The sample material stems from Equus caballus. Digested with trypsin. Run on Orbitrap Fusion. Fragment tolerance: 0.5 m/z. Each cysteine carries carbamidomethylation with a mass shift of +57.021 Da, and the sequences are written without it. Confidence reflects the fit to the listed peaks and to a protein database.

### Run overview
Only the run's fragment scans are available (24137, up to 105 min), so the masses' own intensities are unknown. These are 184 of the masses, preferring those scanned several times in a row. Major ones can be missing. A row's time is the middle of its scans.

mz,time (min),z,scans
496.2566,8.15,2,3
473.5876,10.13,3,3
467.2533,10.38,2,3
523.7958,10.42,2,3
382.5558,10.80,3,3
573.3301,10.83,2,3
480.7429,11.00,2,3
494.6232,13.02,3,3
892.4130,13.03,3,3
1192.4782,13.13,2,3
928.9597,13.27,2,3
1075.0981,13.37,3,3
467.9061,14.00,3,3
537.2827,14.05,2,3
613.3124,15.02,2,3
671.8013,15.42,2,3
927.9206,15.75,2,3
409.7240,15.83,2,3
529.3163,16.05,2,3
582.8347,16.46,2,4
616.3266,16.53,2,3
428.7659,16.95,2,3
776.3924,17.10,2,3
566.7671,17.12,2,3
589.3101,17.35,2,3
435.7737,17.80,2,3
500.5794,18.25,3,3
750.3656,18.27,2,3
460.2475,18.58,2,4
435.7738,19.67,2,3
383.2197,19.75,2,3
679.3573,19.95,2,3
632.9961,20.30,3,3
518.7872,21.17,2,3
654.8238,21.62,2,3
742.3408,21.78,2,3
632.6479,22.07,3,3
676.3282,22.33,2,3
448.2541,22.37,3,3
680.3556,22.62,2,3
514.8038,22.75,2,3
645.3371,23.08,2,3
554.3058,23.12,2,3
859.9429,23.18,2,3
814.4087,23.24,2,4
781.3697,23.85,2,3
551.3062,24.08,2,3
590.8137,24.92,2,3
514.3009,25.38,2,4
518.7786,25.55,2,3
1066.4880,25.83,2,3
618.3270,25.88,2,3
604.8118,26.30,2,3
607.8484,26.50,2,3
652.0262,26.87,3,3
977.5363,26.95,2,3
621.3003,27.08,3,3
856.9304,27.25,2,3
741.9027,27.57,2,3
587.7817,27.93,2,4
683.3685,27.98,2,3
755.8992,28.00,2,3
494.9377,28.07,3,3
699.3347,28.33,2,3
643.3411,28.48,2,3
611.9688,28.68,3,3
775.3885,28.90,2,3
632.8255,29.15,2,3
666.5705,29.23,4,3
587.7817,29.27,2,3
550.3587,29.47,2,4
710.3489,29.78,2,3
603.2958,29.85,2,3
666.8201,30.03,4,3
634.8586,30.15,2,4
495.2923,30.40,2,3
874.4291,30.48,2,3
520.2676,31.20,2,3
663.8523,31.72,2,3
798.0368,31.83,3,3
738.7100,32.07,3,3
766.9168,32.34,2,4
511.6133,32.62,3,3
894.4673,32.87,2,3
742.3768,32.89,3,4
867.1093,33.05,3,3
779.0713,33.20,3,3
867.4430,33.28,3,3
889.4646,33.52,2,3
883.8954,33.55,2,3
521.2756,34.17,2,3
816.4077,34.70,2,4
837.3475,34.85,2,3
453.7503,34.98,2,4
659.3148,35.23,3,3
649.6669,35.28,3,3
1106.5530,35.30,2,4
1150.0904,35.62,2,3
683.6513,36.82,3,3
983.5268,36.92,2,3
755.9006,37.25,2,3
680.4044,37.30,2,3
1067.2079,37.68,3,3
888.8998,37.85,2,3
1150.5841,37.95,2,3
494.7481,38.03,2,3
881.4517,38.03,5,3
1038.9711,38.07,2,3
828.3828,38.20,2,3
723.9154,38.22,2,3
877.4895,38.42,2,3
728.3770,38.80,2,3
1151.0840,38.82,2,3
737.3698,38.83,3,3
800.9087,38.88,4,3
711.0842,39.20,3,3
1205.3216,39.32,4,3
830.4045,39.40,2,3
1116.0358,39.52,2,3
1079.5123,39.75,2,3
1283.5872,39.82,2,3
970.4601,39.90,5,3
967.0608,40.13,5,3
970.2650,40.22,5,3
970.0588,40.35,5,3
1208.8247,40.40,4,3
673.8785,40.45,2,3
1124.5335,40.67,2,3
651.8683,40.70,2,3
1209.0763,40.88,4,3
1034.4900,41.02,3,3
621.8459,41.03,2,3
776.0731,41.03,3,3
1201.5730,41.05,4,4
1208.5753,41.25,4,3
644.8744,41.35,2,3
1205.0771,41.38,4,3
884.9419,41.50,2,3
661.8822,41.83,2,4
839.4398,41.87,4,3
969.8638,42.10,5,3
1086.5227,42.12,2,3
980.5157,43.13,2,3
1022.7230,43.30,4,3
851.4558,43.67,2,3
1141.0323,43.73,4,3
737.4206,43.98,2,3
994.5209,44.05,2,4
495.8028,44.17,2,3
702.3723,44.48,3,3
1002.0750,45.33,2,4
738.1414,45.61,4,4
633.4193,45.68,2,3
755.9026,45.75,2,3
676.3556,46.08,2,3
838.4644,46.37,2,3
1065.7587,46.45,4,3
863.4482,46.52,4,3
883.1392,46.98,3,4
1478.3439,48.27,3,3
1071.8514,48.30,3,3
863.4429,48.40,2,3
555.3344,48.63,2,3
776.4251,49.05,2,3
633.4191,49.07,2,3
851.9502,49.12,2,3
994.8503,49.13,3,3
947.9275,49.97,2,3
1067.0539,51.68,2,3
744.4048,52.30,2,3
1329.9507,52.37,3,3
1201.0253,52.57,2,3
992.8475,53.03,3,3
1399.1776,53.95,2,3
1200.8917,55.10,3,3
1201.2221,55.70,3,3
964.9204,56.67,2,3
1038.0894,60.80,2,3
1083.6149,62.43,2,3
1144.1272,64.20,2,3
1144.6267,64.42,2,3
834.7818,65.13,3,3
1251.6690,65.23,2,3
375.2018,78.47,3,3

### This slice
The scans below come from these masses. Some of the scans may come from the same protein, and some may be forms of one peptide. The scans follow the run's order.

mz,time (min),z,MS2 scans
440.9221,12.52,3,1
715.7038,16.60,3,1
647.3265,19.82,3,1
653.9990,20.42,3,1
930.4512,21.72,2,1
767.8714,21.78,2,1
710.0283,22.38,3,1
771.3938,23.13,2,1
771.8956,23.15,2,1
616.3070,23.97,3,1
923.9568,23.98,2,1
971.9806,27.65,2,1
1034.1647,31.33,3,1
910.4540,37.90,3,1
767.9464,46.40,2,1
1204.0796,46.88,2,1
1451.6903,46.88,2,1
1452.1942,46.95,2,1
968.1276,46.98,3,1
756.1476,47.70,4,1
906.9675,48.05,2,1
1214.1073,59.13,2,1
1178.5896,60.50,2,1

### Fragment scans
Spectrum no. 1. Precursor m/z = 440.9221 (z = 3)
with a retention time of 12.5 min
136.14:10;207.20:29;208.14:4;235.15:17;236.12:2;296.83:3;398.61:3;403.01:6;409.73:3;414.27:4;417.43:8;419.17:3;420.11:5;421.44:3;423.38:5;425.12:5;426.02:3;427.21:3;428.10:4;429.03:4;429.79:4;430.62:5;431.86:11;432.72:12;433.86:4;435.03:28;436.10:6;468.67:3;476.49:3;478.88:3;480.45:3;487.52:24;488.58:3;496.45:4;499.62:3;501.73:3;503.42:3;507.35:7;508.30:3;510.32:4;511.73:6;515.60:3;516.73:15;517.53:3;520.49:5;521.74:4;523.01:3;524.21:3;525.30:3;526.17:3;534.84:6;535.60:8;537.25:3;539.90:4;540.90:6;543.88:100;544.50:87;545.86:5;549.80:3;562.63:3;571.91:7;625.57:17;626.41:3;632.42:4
Peak annotations: 543.88: y_9++; 207.20: a_2; 435.03: prec-H2O+++; 487.52: y_8++; 235.15: b_2; 625.57: y_10++; 136.14: immonium Y; 632.42: y_5
Matches: {"AYINKVEDLKK": "99%"}
From: Acyl-CoA-binding protein (DBI, A0A5F5PJZ0)

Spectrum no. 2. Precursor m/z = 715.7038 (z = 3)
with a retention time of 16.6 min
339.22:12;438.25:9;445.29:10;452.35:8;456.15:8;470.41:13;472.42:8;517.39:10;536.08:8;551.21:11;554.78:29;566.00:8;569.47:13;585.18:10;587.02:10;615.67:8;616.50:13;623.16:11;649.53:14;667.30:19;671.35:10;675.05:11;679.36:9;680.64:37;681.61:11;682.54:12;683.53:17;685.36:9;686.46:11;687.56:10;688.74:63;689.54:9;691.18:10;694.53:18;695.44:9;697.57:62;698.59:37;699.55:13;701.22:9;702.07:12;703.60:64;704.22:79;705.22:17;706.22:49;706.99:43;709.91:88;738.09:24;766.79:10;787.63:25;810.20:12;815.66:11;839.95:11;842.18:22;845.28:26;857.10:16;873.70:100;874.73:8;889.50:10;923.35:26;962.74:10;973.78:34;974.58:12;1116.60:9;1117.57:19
Peak annotations: 873.70: y_16++; 709.91: prec-H2O+++; 680.64: y_12++; 973.78: y_18++; 923.35: y_17++; 845.28: y_15++; 787.63: y_14++; 738.09: y_13++; 671.35: b_7; 445.29: y_4; 566.00: y_10++
Matches: {"QATVGDVNTERPGM(+15.99)LDLKGK": "99%"}
From: Acyl-CoA-binding protein (DBI, A0A5F5PJZ0)

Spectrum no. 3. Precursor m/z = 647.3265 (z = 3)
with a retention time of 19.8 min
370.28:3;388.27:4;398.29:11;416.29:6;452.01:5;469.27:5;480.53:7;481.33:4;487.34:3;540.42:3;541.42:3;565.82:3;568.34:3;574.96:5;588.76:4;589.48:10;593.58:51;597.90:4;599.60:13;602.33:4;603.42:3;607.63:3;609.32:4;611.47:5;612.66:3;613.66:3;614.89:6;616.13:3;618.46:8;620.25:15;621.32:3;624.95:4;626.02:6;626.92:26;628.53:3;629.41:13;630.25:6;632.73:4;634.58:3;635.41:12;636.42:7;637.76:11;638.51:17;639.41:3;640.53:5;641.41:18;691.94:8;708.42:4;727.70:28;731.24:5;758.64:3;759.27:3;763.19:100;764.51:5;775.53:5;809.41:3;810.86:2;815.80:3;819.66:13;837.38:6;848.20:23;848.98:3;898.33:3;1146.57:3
Peak annotations: -
Matches: unassigned

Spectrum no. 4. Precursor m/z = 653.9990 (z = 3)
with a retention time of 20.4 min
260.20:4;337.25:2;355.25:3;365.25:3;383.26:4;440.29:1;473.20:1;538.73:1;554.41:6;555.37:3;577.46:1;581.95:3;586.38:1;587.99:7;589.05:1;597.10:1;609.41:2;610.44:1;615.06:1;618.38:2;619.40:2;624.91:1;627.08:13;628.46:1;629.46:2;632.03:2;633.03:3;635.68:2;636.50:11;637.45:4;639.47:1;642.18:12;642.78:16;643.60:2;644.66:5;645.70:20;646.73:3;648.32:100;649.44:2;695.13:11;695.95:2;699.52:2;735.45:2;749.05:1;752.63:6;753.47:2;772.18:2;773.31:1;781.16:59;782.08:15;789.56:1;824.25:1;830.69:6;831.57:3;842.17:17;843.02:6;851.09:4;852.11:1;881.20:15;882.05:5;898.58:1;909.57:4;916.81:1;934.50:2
Compared with scan 2, this peptide measures about 185.11 Da lighter. Shifted by that mass, divided by the ion's charge: scan 2's y_4 to 260.20 (y_2 here), y_13++ to 645.70 (y_11++ here), y_14++ to 695.13 (y_12++ here), y_15++ to 752.63 (y_13++ here), y_16++ to 781.16 (y_14++ here).
Peak annotations: 648.32: prec-H2O+++; 781.16: y_14++; 645.70: y_11++; 842.17: b_16-H2O++; 881.20: y_16++; 695.13: y_12++; 636.50: y_11-H2O++; 752.63: y_13++; 830.69: y_15++; 260.20: y_2; 383.26: b_4-NH3; 851.09: b_16++
Matches: {"QATVGDVNTERPGM(+15.99)LDLK": "98%"}
From: Acyl-CoA-binding protein (DBI, A0A5F5PJZ0)

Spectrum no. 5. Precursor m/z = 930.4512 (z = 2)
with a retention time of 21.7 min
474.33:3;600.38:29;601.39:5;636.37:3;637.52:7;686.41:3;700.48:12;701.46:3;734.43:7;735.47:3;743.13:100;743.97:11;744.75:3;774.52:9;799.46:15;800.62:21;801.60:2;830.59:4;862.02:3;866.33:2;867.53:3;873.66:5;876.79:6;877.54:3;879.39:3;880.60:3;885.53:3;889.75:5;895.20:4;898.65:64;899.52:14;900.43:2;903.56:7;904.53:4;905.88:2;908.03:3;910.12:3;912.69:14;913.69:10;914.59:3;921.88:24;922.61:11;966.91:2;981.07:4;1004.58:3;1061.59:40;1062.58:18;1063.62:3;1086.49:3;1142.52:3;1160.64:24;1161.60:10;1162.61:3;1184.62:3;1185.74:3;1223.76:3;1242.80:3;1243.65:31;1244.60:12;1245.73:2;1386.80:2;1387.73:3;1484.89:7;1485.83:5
Peak annotations: 743.13: y_13++; 1061.59: y_9; 1160.64: y_10; 921.88: prec-H2O++; 800.62: y_14++; 1062.58: y_9 isotope; 799.46: b_7; 700.48: b_6; 1161.60: y_10 isotope; 774.52: y_6; 903.56: y_7; 1484.89: y_13; 1485.83: y_13 isotope; 904.53: y_7 isotope; 1004.58: y_8; 474.33: y_4; 1086.49: b_10; 1223.76: b_11; 701.46: b_6 isotope; 885.53: y_7-H2O; 1387.73: y_12; 1386.80: b_12
Matches: {"IM(+15.99)DPNIVGTEHYEVAR": "99%"}
From: ATP synthase subunit beta (ATP5F1B, F6U187)

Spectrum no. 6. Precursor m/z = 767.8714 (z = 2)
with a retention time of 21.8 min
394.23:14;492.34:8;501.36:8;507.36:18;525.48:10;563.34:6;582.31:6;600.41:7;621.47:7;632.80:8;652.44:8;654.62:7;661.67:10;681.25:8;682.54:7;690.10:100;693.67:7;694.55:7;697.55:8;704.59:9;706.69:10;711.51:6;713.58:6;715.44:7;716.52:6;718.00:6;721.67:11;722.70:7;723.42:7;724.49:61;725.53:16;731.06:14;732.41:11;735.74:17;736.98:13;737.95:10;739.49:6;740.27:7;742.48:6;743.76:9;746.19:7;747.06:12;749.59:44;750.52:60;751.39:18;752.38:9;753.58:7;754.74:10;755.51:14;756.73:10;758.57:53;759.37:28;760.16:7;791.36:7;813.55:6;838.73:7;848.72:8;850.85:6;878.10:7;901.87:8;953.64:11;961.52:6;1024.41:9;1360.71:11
Peak annotations: 690.10: y_13++; 758.57: prec-H2O++; 953.64: y_8; 1360.71: b_14; 1024.41: y_9; 492.34: y_4; 582.31: b_7; 563.34: y_5; 711.51: b_8; 739.49: y_14++
Matches: {"GVPVSAAECTAM(+15.99)GLR": "98%"}
From: Mitochondrial amidoxime reducing component 2 (MTARC2, F7BNX8)

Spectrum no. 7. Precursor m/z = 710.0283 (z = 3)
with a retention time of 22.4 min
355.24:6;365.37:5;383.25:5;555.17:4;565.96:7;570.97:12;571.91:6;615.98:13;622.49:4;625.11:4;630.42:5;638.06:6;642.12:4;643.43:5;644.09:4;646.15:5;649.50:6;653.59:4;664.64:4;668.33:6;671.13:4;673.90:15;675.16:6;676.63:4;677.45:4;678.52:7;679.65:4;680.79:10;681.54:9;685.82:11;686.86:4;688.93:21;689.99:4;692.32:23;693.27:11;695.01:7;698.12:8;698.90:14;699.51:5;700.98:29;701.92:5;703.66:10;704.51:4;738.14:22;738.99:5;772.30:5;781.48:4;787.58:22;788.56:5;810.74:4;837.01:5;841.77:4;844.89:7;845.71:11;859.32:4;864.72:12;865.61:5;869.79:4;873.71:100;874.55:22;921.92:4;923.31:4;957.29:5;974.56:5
Relative to scan 2, this peptide measures about 17.03 Da lighter. Recurring here: that scan's y_12++, y_13++, y_14++ and y_16++.
Peak annotations: 873.71: y_16++; 787.58: y_14++; 738.14: y_13++; 615.98: y_17+++; 680.79: y_12++; 974.56: y_9; 383.25: b_4; 555.17: b_6
Matches: {"(-17.03)-QATVGDVNTERPGM(+15.99)LDLKGK": "99%"}
From: Acyl-CoA-binding protein (DBI, A0A5F5PJZ0)

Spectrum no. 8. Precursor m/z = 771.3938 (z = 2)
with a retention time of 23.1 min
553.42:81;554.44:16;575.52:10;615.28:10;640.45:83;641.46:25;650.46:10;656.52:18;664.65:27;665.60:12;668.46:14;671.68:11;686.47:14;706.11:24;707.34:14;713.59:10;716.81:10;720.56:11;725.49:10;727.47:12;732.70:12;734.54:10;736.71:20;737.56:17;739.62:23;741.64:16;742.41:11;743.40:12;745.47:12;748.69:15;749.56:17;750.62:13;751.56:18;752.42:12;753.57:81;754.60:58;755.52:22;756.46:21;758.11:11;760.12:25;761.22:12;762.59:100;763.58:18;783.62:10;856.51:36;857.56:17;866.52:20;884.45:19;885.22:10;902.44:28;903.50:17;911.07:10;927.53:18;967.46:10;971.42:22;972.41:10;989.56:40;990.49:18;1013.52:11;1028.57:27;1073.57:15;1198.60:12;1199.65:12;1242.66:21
Peak annotations: 762.59: prec-H2O++; 1028.57: y_9; 1199.65: b_11
Matches: {"EALAENQESNLVPK": "75%"}
From: Transcription factor 4 (TCF4, A0A5F5PI25), if the peptide is right

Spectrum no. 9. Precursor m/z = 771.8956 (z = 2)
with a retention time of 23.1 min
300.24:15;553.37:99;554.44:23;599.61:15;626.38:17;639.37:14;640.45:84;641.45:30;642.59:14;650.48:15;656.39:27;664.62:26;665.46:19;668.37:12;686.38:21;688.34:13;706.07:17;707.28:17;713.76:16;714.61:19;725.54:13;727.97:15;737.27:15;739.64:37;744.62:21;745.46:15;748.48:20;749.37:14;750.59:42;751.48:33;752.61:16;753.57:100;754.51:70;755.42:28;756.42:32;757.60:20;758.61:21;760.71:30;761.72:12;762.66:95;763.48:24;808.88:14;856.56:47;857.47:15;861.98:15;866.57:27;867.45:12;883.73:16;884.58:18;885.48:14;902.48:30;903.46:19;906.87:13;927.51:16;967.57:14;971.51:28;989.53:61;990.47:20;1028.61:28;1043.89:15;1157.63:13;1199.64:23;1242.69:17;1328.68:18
Peak annotations: 553.37: y_5-NH3; 762.66: prec-H2O++; 640.45: y_6-NH3; 756.42: b_7; 641.45: y_6-NH3 isotope; 1028.61: y_9; 554.44: y_5-NH3 isotope; 1199.64: b_11; 757.60: b_7 isotope; 639.37: y_6-H2O; 1157.63: y_10
Matches: {"EALAENQESNLVPK isolated at M+1": "45%"}
From: Transcription factor 4 (TCF4, A0A5F5PI25), if the peptide is right

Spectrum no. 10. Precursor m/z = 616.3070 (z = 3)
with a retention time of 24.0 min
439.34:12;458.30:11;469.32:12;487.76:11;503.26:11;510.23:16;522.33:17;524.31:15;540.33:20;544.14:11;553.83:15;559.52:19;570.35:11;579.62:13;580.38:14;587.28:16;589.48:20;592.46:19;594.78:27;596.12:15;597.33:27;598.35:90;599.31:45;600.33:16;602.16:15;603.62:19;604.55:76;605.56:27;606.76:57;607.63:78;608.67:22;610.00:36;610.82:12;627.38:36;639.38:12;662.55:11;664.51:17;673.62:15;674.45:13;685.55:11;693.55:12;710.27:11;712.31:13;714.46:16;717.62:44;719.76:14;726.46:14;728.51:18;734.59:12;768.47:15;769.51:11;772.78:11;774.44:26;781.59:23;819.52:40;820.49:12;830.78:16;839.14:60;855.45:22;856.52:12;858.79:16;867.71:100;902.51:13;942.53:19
Peak annotations: 867.71: y_15++; 604.55: b_11++; 839.14: y_14++; 717.62: y_12++; 781.59: y_13++; 855.45: y_7; 540.33: b_10++; 942.53: y_8; 592.46: y_10++; 768.47: y_6; 524.31: y_4; 639.38: y_5; 856.52: y_7 isotope; 662.55: b_12++
Matches: {"LGDQSYKLSSEDYTLK": "99%"}
From: Cathepsin D (CTSD, A0A3Q2KW49)

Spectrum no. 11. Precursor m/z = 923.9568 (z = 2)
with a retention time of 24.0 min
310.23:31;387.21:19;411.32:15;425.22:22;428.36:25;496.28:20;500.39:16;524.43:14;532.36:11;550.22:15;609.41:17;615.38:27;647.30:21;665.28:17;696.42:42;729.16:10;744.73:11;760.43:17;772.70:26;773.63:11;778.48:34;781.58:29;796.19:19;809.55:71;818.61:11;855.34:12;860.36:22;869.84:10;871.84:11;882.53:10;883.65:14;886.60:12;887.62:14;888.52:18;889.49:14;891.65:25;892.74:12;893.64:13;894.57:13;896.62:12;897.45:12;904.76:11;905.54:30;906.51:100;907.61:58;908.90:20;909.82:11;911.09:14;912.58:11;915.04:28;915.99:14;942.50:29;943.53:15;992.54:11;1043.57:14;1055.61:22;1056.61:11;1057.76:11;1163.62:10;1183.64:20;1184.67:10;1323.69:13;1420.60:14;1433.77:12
Same neutral mass as scan 10, at another charge and at about the same time. Recurring here: scan 10's y_4, y_7, y_8 and y_13++.
Peak annotations: 905.54: b_8; 942.50: y_8; 781.58: y_13++; 915.04: prec-H2O++; 1055.61: y_9; 647.30: b_6-NH3; 1183.64: y_10; 888.52: b_8-NH3; 943.53: y_8 isotope; 887.62: b_8-H2O; 524.43: y_4; 1323.69: b_12; 1433.77: y_12; 855.34: y_7; 1056.61: y_9 isotope; 992.54: b_9; 1184.67: y_10 isotope
Matches: {"LGDQSYKLSSEDYTLK": "90%"}
From: Cathepsin D (CTSD, A0A3Q2KW49)

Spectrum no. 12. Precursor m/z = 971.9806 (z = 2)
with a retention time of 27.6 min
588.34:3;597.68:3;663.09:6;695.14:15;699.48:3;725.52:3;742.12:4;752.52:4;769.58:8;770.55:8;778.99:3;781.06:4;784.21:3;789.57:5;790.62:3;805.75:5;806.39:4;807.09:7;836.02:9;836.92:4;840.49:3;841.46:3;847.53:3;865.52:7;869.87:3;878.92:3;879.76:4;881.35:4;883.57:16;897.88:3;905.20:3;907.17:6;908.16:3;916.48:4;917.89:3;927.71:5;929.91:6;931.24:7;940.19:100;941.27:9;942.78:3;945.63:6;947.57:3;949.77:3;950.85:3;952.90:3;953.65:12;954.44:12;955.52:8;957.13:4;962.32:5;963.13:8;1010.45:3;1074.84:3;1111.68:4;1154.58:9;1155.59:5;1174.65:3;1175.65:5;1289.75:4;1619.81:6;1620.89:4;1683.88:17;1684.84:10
Against scan 4, the neutral mass is about 17.03 Da lighter. Shared peaks include scan 4's y_12++, y_13++ and y_14++.
Peak annotations: 1683.88: b_16; 695.14: y_12++; 1684.84: b_16 isotope; 1154.58: b_11; 963.13: prec-H2O++; 945.63: y_8; 927.71: y_8-H2O; 1155.59: b_11 isotope; 1175.65: y_10; 789.57: y_7; 916.48: y_17++; 752.52: y_13++; 781.06: y_14++; 1289.75: y_11; 588.34: y_10++; 790.62: y_7 isotope
Matches: {"(-17.03)-QATVGDVNTERPGM(+15.99)LDLK": "99%"}
From: Acyl-CoA-binding protein (DBI, A0A5F5PJZ0)

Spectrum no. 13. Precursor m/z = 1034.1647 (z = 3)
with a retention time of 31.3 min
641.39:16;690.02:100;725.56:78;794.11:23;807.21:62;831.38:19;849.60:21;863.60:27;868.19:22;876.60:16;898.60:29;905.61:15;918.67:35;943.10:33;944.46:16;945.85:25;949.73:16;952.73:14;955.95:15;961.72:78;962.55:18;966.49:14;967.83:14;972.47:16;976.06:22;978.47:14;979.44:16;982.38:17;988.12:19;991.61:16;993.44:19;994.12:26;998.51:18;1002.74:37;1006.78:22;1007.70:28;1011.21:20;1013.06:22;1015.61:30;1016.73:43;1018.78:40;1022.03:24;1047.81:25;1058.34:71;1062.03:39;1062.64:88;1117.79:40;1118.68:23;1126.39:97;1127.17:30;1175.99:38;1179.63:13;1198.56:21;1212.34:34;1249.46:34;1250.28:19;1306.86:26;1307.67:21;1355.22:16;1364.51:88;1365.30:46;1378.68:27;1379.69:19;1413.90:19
Peak annotations: 690.02: y_12++; 1126.39: y_20++; 1364.51: y_24++; 961.72: y_17++; 725.56: y_13++; 807.21: y_14++; 1018.78: y_18++; 1062.03: y_19++; 1175.99: y_21++; 1002.74: b_19++; 1249.46: y_22++; 943.10: y_25+++; 863.60: y_15++; 1378.68: y_12; 994.12: b_19-H2O++; 1306.86: y_23++; 976.06: y_26+++; 831.38: b_8-H2O; 1379.69: y_12 isotope; 1413.90: y_25++; 641.39: y_11++ or y_17+++; 966.49: y_8
Matches: {"SSVVDDM(+15.99)VQSNPVLYAPGEEPNHCVVIK isolated at M+1": "90%"}
From: Inositol-3-phosphate synthase 1 (ISYNA1, H9H004)

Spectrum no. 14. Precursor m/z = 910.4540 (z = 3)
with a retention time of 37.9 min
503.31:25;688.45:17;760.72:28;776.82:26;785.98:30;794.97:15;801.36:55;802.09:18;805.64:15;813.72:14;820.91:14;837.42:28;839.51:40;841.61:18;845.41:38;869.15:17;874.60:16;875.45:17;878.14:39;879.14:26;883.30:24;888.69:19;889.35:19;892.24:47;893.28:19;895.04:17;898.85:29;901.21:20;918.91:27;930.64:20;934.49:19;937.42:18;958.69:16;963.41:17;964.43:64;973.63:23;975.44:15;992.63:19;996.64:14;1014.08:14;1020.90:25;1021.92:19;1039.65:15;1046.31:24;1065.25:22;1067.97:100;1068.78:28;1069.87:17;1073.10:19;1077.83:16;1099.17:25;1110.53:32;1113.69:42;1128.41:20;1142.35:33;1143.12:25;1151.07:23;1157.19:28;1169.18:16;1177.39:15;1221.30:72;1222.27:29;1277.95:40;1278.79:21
Peak annotations: -
Matches: unassigned

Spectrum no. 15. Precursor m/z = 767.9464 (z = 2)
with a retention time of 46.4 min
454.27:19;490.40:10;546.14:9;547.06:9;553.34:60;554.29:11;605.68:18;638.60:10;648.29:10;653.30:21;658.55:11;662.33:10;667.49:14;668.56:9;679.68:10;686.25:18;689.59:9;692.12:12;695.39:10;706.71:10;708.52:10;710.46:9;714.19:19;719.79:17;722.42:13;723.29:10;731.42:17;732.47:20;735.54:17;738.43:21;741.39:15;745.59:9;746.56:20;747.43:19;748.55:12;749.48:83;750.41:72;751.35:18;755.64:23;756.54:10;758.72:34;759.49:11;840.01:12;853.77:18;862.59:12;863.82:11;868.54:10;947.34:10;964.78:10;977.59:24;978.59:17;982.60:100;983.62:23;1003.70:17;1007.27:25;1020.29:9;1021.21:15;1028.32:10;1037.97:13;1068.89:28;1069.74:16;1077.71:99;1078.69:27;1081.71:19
Peak annotations: 982.60: y_9; 553.34: b_5; 758.72: prec-H2O++; 983.62: y_9 isotope; 1081.71: y_10; 454.27: b_4; 554.29: b_5 isotope; 546.14: y_5
Matches: {"DPQLVPILIEAAQK": "30%"}
From: Sterol-4-alpha-carboxylate 3-dehydrogenase, decarboxylating (NSDHL, F6V9H5), if the peptide is right

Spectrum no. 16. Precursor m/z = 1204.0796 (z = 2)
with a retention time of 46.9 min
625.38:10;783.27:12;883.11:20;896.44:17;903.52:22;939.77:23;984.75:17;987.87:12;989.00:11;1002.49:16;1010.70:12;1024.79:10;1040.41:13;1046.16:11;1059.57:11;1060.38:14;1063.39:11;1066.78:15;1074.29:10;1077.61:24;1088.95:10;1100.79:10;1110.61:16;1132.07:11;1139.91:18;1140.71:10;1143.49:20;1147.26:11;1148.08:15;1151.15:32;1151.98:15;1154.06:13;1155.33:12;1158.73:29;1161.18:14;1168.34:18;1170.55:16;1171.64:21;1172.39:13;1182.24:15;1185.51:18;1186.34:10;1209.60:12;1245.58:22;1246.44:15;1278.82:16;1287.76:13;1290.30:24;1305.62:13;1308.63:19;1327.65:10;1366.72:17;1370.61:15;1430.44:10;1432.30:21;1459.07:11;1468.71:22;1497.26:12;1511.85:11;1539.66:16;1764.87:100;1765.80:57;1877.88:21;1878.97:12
Peak annotations: 1764.87: y_16; 1765.80: y_16 isotope; 1158.73: y_10; 939.77: b_10 or y_17++; 1468.71: y_12; 1877.88: y_17; 883.11: y_16++; 1139.91: y_21++; 984.75: y_8; 1539.66: y_13; 1287.76: y_11-H2O; 1305.62: y_11; 1878.97: y_17 isotope; 625.38: b_6-H2O
Matches: {"ETVTVLPGAAYFSSDESFAM(+15.99)IR": "90%"}
From: 3-oxoacid CoA-transferase (OXCT1, A0A3Q2H1B7)

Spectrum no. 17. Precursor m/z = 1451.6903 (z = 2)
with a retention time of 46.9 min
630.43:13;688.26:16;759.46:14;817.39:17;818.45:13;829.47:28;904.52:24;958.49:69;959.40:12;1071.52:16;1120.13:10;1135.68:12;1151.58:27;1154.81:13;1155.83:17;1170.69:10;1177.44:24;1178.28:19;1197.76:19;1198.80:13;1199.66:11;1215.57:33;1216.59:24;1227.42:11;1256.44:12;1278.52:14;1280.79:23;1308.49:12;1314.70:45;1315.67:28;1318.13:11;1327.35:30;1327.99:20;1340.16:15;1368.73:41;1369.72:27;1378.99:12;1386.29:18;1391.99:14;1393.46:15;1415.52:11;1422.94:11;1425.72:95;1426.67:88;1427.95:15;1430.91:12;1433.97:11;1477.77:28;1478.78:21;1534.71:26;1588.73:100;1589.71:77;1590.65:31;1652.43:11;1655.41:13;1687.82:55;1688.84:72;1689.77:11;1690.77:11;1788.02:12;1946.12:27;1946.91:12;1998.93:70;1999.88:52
Peak annotations: 1588.73: y_13; 1425.72: y_12; 1426.67: y_12 isotope; 1589.71: y_13 isotope; 1998.93: y_17; 958.49: y_7; 1687.82: y_14; 1999.88: y_17 isotope; 1314.70: b_13; 1368.73: y_11; 1215.57: b_12; 1477.77: b_14; 1315.67: b_13 isotope; 829.47: y_6; 1369.72: y_11 isotope; 1534.71: b_15; 904.52: b_9; 1216.59: b_12 isotope; 1280.79: y_22++; 1478.78: b_14 isotope; 817.39: b_8; 688.26: b_7; 1071.52: y_8; 630.43: y_4; 959.40: y_7 isotope
Matches: {"AAAEFVVESPDVVYGPEAIEAQYEYR": "90%"}
From: Inositol-3-phosphate synthase 1 (ISYNA1, H9H004)

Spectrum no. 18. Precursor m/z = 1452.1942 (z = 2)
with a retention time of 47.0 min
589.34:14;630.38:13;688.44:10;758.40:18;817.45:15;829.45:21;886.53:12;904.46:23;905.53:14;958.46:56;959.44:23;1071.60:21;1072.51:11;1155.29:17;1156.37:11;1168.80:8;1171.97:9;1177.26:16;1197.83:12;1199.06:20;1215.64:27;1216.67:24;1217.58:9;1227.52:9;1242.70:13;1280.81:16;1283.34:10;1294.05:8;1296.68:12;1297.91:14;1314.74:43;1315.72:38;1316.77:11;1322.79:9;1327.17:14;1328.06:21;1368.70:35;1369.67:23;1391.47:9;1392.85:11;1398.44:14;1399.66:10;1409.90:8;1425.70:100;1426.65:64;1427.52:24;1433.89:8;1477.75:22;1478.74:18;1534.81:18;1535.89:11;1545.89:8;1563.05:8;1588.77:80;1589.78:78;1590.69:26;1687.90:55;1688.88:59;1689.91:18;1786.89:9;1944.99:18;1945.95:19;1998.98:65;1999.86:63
Peak annotations: 1425.70: y_12; 1588.77: y_13; 1589.78: y_13 isotope; 1998.98: y_17; 1426.65: y_12 isotope; 1999.86: y_17 isotope; 1688.88: y_14 isotope; 958.46: y_7; 1687.90: y_14; 1314.74: b_13; 1315.72: b_13 isotope; 1368.70: y_11; 1215.64: b_12; 1216.67: b_12 isotope; 959.44: y_7 isotope; 904.46: b_9; 1369.67: y_11 isotope; 1477.75: b_14; 829.45: y_6; 1071.60: y_8; 1945.95: b_19 isotope; 1478.74: b_14 isotope; 758.40: y_5; 1534.81: b_15; 1944.99: b_19; 1280.81: y_22++; 817.45: b_8; 589.34: b_6; 905.53: b_9 isotope; 630.38: y_4; 1296.68: b_13-H2O; 886.53: b_9-H2O; 1072.51: y_8 isotope; 1535.89: b_15 isotope; 688.44: b_7; 1786.89: y_15
Matches: {"AAAEFVVESPDVVYGPEAIEAQYEYR isolated at M+1": "99%"}
From: Inositol-3-phosphate synthase 1 (ISYNA1, H9H004)

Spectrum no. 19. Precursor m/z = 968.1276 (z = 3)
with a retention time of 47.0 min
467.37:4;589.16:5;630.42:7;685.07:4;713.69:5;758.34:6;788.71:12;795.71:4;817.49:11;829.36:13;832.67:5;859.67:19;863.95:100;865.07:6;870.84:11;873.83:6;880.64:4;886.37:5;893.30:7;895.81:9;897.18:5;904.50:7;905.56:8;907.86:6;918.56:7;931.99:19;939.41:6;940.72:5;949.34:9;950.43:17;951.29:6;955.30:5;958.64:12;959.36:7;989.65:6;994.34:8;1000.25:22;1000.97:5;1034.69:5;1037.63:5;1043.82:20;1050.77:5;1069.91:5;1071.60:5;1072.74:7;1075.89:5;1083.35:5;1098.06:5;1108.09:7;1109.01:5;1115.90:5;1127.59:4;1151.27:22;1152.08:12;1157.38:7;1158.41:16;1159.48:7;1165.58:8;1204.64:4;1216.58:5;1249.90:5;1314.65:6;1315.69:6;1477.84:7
Same neutral mass as scan 17, in a different charge state and at about the same time. Shared peaks include that scan's b_8, b_9, b_13, b_14, y_4, y_6, y_7 and y_8.
Peak annotations: 1000.25: y_17++; 1043.82: y_18++; 829.36: y_6; 958.64: y_7; 817.49: b_8; 1477.84: b_14; 1108.09: y_19++; 904.50: b_9; 630.42: y_4; 1314.65: b_13; 1315.69: b_13 isotope; 758.34: y_5; 1071.60: y_8; 1037.63: b_20++; 467.37: y_3
Matches: {"AAAEFVVESPDVVYGPEAIEAQYEYR": "99%"}
From: Inositol-3-phosphate synthase 1 (ISYNA1, H9H004)

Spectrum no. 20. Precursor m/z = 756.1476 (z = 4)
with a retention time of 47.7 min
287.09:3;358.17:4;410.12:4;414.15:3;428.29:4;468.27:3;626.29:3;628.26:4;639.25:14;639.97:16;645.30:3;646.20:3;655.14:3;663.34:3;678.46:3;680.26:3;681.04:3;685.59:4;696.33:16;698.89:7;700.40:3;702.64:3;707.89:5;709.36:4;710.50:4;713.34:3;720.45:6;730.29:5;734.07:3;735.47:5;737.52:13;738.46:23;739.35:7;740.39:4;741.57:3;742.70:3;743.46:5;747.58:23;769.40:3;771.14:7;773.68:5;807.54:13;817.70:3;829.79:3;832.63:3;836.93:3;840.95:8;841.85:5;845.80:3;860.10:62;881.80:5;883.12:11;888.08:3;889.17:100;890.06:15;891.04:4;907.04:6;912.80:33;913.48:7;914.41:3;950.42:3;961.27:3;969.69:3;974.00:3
Peak annotations: -
Matches: unidentified

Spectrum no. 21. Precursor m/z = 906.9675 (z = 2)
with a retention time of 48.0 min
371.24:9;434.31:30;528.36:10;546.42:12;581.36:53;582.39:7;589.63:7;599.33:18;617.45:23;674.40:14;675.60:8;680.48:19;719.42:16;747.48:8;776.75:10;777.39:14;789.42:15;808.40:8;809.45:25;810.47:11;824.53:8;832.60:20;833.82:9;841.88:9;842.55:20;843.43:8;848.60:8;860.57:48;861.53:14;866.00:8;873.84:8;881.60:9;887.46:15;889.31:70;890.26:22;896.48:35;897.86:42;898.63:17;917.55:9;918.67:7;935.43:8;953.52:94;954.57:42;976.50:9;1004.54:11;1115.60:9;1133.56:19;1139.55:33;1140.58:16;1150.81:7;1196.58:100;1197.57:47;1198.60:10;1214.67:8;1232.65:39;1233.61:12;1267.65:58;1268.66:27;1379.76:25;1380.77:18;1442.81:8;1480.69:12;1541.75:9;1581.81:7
Peak annotations: 1196.58: y_11; 953.52: y_9; 1267.65: y_12; 581.36: y_5; 860.57: b_8; 1197.57: y_11 isotope; 897.86: prec-H2O++; 954.57: y_9 isotope; 1232.65: b_12; 896.48: y_8; 1139.55: y_10; 434.31: y_4; 1268.66: y_12 isotope; 1379.76: b_13; 809.45: y_7; 617.45: b_6; 842.55: b_8-H2O; 680.48: y_6; 1133.56: b_11; 1380.77: y_13; 1140.58: y_10 isotope; 861.53: b_8 isotope; 674.40: b_7; 1480.69: b_14; 1233.61: b_12 isotope; 546.42: b_5; 1004.54: b_10; 810.47: y_7 isotope; 528.36: b_5-H2O; 1115.60: b_11-H2O; 917.55: b_9; 1214.67: b_12-H2O; 843.43: b_8-H2O isotope; 1581.81: b_15; 582.39: y_5 isotope
Matches: {"LFTAIAGWGSEVFTTGR": "99%"}
From: Aquaporin-3 (AQP3, F6TFP8)

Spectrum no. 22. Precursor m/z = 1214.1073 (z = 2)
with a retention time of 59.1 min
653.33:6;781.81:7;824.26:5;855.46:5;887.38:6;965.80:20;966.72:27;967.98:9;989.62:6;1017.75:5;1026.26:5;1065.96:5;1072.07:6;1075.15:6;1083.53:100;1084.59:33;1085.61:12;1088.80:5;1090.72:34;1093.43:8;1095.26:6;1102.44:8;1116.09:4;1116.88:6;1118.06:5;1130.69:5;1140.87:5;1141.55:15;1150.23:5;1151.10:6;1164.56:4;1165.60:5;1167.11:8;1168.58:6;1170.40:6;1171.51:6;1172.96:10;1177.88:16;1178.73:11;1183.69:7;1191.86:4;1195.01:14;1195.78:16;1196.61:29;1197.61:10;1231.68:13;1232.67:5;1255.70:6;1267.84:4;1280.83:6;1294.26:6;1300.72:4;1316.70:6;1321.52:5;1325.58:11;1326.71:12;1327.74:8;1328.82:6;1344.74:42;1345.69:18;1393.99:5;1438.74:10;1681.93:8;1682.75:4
Peak annotations: 1083.53: y_9; 1344.74: b_12; 1084.59: y_9 isotope; 1196.61: y_10; 1345.69: b_12 isotope; 1231.68: b_11; 1326.71: b_12-H2O; 1325.58: y_11; 1438.74: y_12; 1197.61: y_10 isotope; 1681.93: y_14; 989.62: b_9; 887.38: y_7; 1316.70: a_12; 1232.67: b_11 isotope; 1682.75: y_14 isotope
Matches: {"TGVEVLFNELEIPVEEYSFGR": "90%"}
From: Unconventional myosin-Ib (MYO1B, A0A3Q2LKU9)

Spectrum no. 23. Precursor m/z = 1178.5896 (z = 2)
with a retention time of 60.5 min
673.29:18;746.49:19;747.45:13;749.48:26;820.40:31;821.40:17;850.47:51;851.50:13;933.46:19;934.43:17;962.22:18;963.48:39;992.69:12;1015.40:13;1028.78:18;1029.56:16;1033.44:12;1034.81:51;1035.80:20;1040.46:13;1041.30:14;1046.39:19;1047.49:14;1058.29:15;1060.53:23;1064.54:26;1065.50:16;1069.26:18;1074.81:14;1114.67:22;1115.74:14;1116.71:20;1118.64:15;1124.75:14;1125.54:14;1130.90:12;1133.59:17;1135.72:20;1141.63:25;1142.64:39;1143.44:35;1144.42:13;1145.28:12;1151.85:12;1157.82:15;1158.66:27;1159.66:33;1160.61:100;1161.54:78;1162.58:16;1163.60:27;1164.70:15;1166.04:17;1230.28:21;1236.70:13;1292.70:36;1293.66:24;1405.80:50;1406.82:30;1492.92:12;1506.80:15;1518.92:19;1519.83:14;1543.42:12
Peak annotations: 1034.81: y_10; 850.47: y_8; 1405.80: y_13; 963.48: y_9; 1292.70: y_12; 820.40: b_7-H2O; 1406.82: y_13 isotope; 1163.60: y_11; 749.48: y_7; 1064.54: b_9; 1293.66: y_12 isotope; 1035.80: y_10 isotope; 933.46: b_8-H2O; 1518.92: y_14; 673.29: b_6-H2O; 1065.50: b_9 isotope; 1164.70: y_11 isotope; 1506.80: b_13; 1519.83: y_14 isotope; 851.50: y_8 isotope
Matches: {"EFN(+0.98)GQNFILEEAITGDFALVK": "75%", "EFNGQN(+0.98)FILEEAITGDFALVK": "10%"}
From: 3-oxoacid CoA-transferase (OXCT1, A0A3Q2H1B7)

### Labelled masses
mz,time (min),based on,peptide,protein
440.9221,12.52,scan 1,AYINKVEDLKK,DBI
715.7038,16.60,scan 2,QATVGDVNTERPGM(+15.99)LDLKGK,DBI
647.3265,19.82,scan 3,not assigned,-
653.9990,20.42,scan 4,QATVGDVNTERPGM(+15.99)LDLK,DBI
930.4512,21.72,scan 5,IM(+15.99)DPNIVGTEHYEVAR,ATP5F1B
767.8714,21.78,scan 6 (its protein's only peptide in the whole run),GVPVSAAECTAM(+15.99)GLR,MTARC2 (rests on one peptide)
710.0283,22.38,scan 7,(-17.03)-QATVGDVNTERPGM(+15.99)LDLKGK,DBI
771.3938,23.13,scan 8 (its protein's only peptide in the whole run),EALAENQESNLVPK (uncertain),"TCF4, if the peptide is right (rests on one peptide)"
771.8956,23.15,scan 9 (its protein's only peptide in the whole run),EALAENQESNLVPK isolated at M+1 (only a guess),"TCF4, if the peptide is right (rests on one peptide)"
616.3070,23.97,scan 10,LGDQSYKLSSEDYTLK,CTSD
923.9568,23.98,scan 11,LGDQSYKLSSEDYTLK,CTSD
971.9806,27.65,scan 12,(-17.03)-QATVGDVNTERPGM(+15.99)LDLK,DBI
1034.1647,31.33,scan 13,SSVVDDM(+15.99)VQSNPVLYAPGEEPNHCVVIK isolated at M+1,ISYNA1
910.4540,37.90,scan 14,not assigned,-
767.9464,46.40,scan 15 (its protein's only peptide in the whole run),DPQLVPILIEAAQK (only a guess),"NSDHL, if the peptide is right (rests on one peptide)"
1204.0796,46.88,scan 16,ETVTVLPGAAYFSSDESFAM(+15.99)IR,OXCT1
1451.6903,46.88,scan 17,AAAEFVVESPDVVYGPEAIEAQYEYR,ISYNA1
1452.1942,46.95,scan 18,AAAEFVVESPDVVYGPEAIEAQYEYR isolated at M+1,ISYNA1
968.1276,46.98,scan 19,AAAEFVVESPDVVYGPEAIEAQYEYR,ISYNA1
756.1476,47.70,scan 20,not assigned,-
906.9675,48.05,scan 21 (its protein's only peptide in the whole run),LFTAIAGWGSEVFTTGR,AQP3 (rests on one peptide)
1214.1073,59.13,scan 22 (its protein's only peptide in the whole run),TGVEVLFNELEIPVEEYSFGR,MYO1B (rests on one peptide)
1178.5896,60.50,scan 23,EFN(+0.98)GQNFILEEAITGDFALVK (site uncertain),OXCT1

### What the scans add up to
- Scans 1, 2, 4, 7 and 12: 3 peptides of Acyl-CoA-binding protein (DBI, A0A5F5PJZ0). These scans cover residues 95-114 and 134-144 of its 148 residues.
- Scans 13, 17, 18 and 19: 2 peptides of Inositol-3-phosphate synthase 1 (ISYNA1, H9H004). These scans cover residues 39-64 and 393-420 of its 593 residues.
- Scans 16 and 23: 2 peptides of 3-oxoacid CoA-transferase (OXCT1, A0A3Q2H1B7). These scans cover residues 310-330 and 488-509 of its 639 residues.